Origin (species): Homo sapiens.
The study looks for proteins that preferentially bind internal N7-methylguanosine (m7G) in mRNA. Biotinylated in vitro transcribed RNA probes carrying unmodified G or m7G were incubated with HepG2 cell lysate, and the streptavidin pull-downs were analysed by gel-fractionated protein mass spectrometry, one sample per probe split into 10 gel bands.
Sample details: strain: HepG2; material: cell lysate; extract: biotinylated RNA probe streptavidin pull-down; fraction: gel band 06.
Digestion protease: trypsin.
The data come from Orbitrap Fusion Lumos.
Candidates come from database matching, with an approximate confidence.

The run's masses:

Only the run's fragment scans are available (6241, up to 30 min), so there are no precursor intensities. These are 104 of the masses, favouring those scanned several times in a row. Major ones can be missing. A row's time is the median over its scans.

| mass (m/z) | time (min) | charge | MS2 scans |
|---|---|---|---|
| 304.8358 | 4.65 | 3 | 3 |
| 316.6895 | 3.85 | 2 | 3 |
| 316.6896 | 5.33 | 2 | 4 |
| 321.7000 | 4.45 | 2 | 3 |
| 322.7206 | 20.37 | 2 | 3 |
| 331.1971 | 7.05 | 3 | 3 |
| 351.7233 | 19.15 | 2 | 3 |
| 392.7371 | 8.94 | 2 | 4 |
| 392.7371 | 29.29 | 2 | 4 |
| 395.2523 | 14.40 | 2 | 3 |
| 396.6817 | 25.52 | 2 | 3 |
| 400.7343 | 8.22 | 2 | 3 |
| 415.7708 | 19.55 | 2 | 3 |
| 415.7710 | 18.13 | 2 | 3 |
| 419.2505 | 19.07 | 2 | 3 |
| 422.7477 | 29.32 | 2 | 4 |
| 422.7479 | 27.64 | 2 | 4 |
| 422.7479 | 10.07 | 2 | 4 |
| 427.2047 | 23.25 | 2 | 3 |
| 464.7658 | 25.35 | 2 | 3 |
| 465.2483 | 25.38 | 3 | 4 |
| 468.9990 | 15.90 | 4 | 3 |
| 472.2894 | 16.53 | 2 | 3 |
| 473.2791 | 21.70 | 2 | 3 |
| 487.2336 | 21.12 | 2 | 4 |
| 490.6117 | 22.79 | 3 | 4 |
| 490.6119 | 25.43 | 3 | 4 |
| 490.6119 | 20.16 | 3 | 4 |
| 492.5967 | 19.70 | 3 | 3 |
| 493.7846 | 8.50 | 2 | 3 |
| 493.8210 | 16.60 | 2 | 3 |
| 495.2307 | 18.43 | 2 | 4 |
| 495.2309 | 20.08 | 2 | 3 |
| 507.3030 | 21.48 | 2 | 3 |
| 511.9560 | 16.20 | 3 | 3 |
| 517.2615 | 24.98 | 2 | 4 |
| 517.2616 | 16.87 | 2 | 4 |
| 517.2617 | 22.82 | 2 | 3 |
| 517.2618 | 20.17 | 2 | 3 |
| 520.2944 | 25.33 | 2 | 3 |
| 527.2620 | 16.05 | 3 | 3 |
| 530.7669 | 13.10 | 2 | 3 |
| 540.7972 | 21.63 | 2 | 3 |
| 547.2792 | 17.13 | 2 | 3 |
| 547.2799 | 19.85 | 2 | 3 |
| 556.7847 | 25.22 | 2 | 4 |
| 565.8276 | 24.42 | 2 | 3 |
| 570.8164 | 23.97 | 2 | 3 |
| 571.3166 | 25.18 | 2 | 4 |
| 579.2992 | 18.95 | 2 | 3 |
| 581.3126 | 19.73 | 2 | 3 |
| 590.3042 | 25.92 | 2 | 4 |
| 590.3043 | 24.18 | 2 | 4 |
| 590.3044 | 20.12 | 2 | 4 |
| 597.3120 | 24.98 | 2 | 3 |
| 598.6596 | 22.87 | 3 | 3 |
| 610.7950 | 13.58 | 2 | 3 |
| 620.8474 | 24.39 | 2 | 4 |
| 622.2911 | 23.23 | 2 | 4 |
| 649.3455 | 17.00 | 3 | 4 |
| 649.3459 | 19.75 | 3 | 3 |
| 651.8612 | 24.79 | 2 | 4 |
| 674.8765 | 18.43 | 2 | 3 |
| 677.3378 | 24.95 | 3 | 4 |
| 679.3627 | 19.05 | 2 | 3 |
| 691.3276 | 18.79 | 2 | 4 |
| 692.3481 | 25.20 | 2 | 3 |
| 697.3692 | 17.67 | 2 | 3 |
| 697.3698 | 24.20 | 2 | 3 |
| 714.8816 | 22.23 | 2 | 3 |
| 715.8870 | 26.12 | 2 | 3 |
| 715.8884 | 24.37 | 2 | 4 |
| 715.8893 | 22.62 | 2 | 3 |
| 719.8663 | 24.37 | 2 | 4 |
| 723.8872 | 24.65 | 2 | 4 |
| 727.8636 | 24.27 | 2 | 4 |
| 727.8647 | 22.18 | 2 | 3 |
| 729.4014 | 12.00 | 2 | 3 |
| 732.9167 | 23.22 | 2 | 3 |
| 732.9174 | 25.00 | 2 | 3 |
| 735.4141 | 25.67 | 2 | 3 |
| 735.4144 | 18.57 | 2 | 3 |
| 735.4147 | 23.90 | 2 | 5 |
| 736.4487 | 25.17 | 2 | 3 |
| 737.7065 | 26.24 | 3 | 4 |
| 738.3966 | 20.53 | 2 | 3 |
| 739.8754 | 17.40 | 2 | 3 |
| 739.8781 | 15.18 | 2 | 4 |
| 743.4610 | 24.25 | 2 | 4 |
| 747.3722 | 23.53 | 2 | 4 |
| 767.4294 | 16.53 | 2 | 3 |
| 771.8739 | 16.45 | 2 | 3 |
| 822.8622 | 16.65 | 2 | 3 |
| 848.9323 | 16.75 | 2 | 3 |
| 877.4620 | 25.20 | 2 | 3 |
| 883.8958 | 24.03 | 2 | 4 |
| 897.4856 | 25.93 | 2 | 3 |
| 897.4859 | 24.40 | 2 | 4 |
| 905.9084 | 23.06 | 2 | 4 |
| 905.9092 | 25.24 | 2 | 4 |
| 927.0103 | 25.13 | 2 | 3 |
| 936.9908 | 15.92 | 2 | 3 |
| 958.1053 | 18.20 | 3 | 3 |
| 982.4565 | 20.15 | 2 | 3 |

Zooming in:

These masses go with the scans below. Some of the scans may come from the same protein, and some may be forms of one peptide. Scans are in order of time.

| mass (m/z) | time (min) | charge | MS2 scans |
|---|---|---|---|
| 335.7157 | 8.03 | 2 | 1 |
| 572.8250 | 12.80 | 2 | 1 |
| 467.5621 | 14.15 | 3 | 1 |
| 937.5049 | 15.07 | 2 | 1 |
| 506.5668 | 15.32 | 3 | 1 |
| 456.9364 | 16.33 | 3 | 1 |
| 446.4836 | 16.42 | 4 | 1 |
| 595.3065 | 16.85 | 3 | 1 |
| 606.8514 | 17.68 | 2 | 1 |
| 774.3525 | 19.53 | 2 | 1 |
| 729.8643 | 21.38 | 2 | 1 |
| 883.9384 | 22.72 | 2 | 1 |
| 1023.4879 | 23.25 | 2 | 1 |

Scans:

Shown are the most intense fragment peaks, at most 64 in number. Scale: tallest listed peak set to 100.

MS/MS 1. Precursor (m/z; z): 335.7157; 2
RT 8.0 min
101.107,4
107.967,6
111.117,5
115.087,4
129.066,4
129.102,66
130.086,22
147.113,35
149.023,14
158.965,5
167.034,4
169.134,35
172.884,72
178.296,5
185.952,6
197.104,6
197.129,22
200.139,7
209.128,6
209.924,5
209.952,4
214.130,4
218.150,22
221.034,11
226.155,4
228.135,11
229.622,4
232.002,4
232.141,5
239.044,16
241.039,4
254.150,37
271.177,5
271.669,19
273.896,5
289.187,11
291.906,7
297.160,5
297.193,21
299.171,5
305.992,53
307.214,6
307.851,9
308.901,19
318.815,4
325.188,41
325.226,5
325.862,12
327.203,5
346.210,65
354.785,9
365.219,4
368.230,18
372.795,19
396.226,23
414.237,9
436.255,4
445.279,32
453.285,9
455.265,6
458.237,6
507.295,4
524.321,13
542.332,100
Peptide call: KPVGAAK (90%)
Assigned peaks:
ion	m/z
y1	147.11
y2	218.15
y3	289.19
y4	346.21
y5	445.28
y6	542.33
y6²⁺	271.67
b2	226.16
b3	325.23
b5	453.29
b6	524.32
y1-H2O	129.10
y1-NH3	130.09
y2-H2O	200.14
y3-H2O	271.18
b2-NH3	209.13
b3-H2O	307.21
b4-NH3	365.22
b5-NH3	436.26
b6-NH3	507.30
b6-NH3²⁺	254.15
a1	101.11
prec-NH3²⁺	327.20
int. GA	129.07
int. PV-CO	169.13
int. PV	197.13
int. VGA	228.14
int. VGAA	299.17
int. PVGA	325.19
int. PVGAA	396.23

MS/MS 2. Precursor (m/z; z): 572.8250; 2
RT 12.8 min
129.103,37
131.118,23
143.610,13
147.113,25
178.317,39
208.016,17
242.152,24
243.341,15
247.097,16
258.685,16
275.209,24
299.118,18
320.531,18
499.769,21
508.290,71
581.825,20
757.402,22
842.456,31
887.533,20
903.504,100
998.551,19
Peptide call: no confident match

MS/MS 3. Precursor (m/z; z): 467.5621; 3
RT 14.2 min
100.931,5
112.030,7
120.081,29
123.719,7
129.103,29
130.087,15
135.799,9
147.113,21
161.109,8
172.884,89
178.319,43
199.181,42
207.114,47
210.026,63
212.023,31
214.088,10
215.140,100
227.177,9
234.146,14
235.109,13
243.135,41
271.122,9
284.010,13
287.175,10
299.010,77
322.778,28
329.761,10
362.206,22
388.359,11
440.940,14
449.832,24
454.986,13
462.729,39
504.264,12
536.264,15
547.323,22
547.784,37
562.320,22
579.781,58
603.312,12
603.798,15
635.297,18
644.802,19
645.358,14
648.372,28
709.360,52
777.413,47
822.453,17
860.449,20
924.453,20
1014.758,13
Peptide call: LESFM(+15.99)ETGKGASK (99%)
Assigned peaks:
ion	m/z
y1	147.11
y2	234.15
y4	362.21
y6	547.32
y7	648.37
y8	777.41
y9	924.45
y9²⁺	462.73
y10²⁺	536.26
y11²⁺	579.78
b2	243.14
y1-H2O	129.10
y1-NH3	130.09
y3-H2O	287.18
y9-CH4SO	860.45
y10-CH4SO²⁺	504.26
y11-CH4SO²⁺	547.78
y12-H2O²⁺	635.30
a2	215.14
Imm-F	120.08

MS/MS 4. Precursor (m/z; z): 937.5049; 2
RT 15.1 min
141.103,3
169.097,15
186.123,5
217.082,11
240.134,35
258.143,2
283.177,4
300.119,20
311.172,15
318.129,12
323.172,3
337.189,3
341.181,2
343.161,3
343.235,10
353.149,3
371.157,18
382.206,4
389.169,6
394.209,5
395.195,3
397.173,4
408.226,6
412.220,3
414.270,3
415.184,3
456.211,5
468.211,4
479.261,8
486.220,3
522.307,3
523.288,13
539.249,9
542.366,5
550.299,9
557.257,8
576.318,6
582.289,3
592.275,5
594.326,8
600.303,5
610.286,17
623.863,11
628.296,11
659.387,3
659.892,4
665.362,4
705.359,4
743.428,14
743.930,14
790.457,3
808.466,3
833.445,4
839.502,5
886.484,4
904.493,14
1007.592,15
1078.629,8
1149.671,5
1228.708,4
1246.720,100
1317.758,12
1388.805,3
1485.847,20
Peptide call: SETAPAAPAAAPPAEKAPVK (99%)
Assigned peaks:
ion	m/z
y3	343.24
y4	414.27
y5	542.37
y8	839.50
y10	1007.59
y11	1078.63
y12	1149.67
y13	1246.72
y13²⁺	623.86
y14	1317.76
y14²⁺	659.39
y15	1388.81
y16	1485.85
y16²⁺	743.43
b2	217.08
b3	318.13
b4	389.17
b5	486.22
b6	557.26
b7	628.30
y13-H2O	1228.71
b3-H2O	300.12
b4-H2O	371.16
b5-H2O	468.21
b6-H2O	539.25
b7-H2O	610.29
a7	600.30
int. AP-CO	141.10
int. AP	169.10
int. APA	240.13
int. EK	258.14
int. APAA	311.17
int. PAAP	337.19
int. TAPA	341.18
int. PPAE	395.20
int. PAAPA	408.23
int. PAAPAA	479.26
int. PPAEK	523.29
int. PPAEKA	594.33
y14²⁺ 13C	659.89
y16²⁺ 13C	743.93

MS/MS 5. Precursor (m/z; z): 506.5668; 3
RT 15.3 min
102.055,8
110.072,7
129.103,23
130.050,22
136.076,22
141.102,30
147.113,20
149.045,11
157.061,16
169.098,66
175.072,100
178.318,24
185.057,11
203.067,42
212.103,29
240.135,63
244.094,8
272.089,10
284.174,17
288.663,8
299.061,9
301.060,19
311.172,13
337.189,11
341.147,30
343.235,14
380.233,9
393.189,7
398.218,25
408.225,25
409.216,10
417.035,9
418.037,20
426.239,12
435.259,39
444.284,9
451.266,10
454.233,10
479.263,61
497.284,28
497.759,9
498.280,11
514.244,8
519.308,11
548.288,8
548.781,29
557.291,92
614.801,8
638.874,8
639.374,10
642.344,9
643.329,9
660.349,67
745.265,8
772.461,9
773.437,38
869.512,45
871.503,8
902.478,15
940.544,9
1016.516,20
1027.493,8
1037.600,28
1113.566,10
Peptide call: DSSDPNELYVNHK (99%)
Assigned peaks:
ion	m/z
y1	147.11
y2	284.17
y3	398.22
y4	497.28
y5	660.35
y6	773.44
y7	902.48
y8	1016.52
y9	1113.57
y9²⁺	557.29
y10²⁺	614.80
b2	203.07
b7	745.27
y1-H2O	129.10
y5-NH3	643.33
y9-H2O²⁺	548.29
y9-NH3²⁺	548.78
b2-H2O	185.06
b3-H2O	272.09
a2	175.07
int. PN	212.10
int. NE	244.09
int. PNE	341.15
int. PNEL	454.23
int. YVNH	514.24
Imm-E	102.06
Imm-H	110.07
Imm-Y	136.08

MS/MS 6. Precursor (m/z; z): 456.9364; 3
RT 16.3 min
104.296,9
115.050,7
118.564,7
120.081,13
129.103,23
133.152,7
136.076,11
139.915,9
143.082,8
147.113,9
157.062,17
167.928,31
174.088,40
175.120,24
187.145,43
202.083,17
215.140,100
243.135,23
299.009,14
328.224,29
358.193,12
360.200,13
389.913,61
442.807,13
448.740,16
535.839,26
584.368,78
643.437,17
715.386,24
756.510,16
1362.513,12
Peptide call: NSPGEKINLLKR (99%)
Assigned peaks:
ion	m/z
y1	175.12
y6	756.51
y7²⁺	442.81
y9²⁺	535.84
y10²⁺	584.37
y10³⁺	389.91
b2	202.08
a2	174.09

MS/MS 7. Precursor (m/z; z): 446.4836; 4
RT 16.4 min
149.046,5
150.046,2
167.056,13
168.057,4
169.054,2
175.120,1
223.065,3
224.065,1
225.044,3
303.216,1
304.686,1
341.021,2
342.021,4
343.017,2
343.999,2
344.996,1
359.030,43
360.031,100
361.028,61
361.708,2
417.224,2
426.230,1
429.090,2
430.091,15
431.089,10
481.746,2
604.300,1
Peptide call: LPEYTLSQEGGPAHKR (90%)
Assigned peaks:
ion	m/z
y1	175.12
y2	303.22
y5²⁺	304.69
y7²⁺	361.71
y8²⁺	426.23
b5	604.30
y8-H2O²⁺	417.22
y9-NH3²⁺	481.75

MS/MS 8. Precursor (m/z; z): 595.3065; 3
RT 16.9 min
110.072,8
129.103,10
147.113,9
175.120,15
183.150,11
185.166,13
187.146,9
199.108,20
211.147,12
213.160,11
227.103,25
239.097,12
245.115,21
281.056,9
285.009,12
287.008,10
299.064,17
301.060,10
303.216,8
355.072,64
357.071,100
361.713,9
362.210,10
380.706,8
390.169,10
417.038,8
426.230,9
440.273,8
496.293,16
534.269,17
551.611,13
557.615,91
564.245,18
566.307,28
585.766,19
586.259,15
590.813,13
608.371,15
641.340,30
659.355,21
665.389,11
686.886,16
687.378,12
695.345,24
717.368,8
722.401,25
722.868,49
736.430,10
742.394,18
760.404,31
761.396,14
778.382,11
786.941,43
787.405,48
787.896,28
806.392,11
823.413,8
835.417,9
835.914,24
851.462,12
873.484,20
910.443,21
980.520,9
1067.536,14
Against scan 7, this peptide measures about 0.99 Da heavier. Shared peaks include scan 7's y1, y2, y7²⁺ and y8²⁺.
Peptide call: LPEYTLSQ(+0.98)EGGPAHKR (98%)
Assigned peaks:
ion	m/z
y1	175.12
y2	303.22
y3	440.27
y5	608.37
y6	665.39
y7	722.40
y7²⁺	361.71
y8	851.46
y8²⁺	426.23
y10	1067.54
y10²⁺	534.27
y11²⁺	590.81
y12²⁺	641.34
y13²⁺	722.87
y14²⁺	787.41
y15²⁺	835.91
y15³⁺	557.62
b2	211.15
b6	717.37
y14-H2O²⁺	778.38
a2	183.15
int. PEY	390.17
Imm-H	110.07

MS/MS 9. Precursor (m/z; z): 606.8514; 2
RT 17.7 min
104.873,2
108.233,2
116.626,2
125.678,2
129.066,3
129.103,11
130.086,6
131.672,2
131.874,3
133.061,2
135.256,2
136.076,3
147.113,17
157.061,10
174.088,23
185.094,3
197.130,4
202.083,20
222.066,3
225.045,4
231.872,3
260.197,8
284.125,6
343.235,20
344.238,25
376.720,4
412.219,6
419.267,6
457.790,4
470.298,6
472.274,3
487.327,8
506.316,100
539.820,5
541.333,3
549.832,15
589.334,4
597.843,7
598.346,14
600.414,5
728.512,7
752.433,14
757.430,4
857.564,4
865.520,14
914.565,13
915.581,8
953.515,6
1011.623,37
Relative to scan 6, this peptide measures about 156.10 Da lighter. Recurring here: scan 6's b2. Shifted by that mass, divided by the ion's charge: scan 6's y6 to 600.41 (y5 here), y9²⁺ to 457.79 (y8²⁺ here), y10²⁺ to 506.32 (y9²⁺ here).
Peptide call: NSPGEKINLLK (99%)
Assigned peaks:
ion	m/z
y1	147.11
y2	260.20
y4	487.33
y5	600.41
y6	728.51
y8	914.57
y8²⁺	457.79
y9	1011.62
y9²⁺	506.32
y10²⁺	549.83
b2	202.08
b9	953.52
y1-H2O	129.10
y1-NH3	130.09
y4-NH3	470.30
a2	174.09
prec-H2O²⁺	597.84
prec-NH3²⁺	598.35
int. SP	185.09
int. PGE	284.13
int. PGEK	412.22

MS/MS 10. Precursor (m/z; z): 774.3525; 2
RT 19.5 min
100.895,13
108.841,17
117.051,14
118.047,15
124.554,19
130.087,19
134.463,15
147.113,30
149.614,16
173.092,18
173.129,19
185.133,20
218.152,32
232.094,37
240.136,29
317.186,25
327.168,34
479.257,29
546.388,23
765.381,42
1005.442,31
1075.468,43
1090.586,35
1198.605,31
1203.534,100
Peptide call: SGSIGAADSPENWEK (85%); something else (15%)
Assigned peaks:
ion	m/z
y1	147.11
y9	1075.47
y11	1203.53
b3	232.09
y1-NH3	130.09
b4-H2O	327.17

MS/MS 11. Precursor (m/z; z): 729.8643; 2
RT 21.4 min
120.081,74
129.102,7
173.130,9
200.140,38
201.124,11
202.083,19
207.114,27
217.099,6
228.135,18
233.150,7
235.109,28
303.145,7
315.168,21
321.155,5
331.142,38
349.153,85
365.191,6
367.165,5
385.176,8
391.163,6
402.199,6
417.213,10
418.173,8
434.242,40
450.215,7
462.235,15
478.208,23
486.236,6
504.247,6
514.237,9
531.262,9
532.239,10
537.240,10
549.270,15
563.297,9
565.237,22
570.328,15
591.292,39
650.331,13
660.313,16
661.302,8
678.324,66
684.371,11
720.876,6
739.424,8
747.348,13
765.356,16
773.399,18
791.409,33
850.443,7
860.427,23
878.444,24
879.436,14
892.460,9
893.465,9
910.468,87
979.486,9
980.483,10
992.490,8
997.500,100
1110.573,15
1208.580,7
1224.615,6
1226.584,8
Peptide call: FSNISPENHISLT (99%)
Assigned peaks:
ion	m/z
y2	233.15
y5	570.33
y6	684.37
y8	910.47
y9	997.50
b2	235.11
b3	349.15
b4	462.24
b5	549.27
b11	1226.58
y8-H2O	892.46
y9-H2O	979.49
b2-H2O	217.10
b3-H2O	331.14
b5-H2O	531.26
b5-NH3	532.24
b11-H2O	1208.58
a2	207.11
a3	321.16
a4	434.24
int. IS-CO	173.13
int. NI-CO	200.14
int. IS	201.12
int. SN	202.08
int. NI	228.14
int. SNI	315.17
int. SNIS	402.20
int. PENH	478.21
int. PENHI	591.29
int. PENHIS	678.32
Imm-F	120.08
y8-H2O 13C	893.47
y9-H2O 13C	980.48

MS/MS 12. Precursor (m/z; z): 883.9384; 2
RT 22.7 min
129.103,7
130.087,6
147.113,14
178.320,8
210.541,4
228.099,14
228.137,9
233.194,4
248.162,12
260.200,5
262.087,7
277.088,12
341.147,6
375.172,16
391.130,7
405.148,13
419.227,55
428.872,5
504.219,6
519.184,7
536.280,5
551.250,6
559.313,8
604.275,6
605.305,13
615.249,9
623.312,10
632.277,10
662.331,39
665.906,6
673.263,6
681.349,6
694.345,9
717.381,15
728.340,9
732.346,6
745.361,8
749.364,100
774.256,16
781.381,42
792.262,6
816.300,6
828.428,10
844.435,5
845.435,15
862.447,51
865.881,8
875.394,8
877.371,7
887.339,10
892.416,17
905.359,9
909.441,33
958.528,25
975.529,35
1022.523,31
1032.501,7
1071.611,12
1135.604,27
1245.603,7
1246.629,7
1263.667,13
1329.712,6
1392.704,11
Peptide call: LNM(+15.99)EQLLQSASM(+15.99)ELK (99%)
Assigned peaks:
ion	m/z
y1	147.11
y2	260.20
y4	536.28
y5	623.31
y6	694.35
y7	781.38
y8	909.44
y9	1022.52
y10	1135.60
y11	1263.67
y12	1392.70
b2	228.14
b3	375.17
b4	504.22
b5	632.28
b6	745.36
y1-H2O	129.10
y1-NH3	130.09
y5-H2O	605.31
y7-CH4SO	717.38
y8-NH3	892.42
y9-CH4SO	958.53
y10-CH4SO	1071.61
y10-H2O²⁺	559.31
y11-NH3	1246.63
b5-NH3	615.25
b6-NH3	728.34
int. NM(+15.99)E	391.13
int. M(+15.99)EQ	405.15

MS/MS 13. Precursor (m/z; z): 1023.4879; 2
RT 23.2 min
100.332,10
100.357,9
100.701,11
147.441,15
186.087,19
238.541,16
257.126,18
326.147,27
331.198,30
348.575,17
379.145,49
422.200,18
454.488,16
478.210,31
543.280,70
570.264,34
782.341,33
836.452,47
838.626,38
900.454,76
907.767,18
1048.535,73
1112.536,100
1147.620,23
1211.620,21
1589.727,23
Peptide call: ANASIC(+57.02)FAVPDPLM(+15.99)PDPSK (90%)
Assigned peaks:
ion	m/z
y3	331.20
y5	543.28
y8	900.45
y10	1112.54
y11	1211.62
y14	1589.73
b2	186.09
b3	257.13
y8-CH4SO	836.45
y10-CH4SO	1048.54
b4-H2O	326.15
int. C(+57.02)FA	379.15
int. C(+57.02)FAV	478.21
int. PDPLM(+15.99)	570.26

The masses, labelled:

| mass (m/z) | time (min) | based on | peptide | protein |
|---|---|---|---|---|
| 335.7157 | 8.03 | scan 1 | KPVGAAK | H1-2 |
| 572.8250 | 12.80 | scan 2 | unassigned | - |
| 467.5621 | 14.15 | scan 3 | LESFM(+15.99)ETGKGASK | PRKRA |
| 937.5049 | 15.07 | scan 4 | SETAPAAPAAAPPAEKAPVK | H1-2 |
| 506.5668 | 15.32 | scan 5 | DSSDPNELYVNHK | POLR1C |
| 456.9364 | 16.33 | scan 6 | NSPGEKINLLKR | PRKRA |
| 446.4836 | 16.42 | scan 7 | LPEYTLSQEGGPAHKR | PRKRA |
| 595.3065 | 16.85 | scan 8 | LPEYTLSQ(+0.98)EGGPAHKR | PRKRA |
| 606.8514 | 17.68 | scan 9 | NSPGEKINLLK | PRKRA |
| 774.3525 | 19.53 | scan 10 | SGSIGAADSPENWEK | HMCES |
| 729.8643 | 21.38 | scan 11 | FSNISPENHISLT | PRKRA |
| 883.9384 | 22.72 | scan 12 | LNM(+15.99)EQLLQSASM(+15.99)ELK | GPC3 |
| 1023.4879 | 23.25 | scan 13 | ANASIC(+57.02)FAVPDPLM(+15.99)PDPSK | PRKRA |

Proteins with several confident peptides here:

- Scans 1 and 4: 2 peptides of Histone H1.2 (H1-2, P16403). These scans cover residues 2-21 and 130-136 of its 213 residues.
- Scans 3, 6, 7, 8, 9, 11 and 13: 6 peptides of Interferon-inducible double-stranded RNA-dependent protein kinase activator A (PRKRA, O75569). These scans cover residues 101-119, 142-157, 165-177, 192-204 and 220-231 of its 313 residues.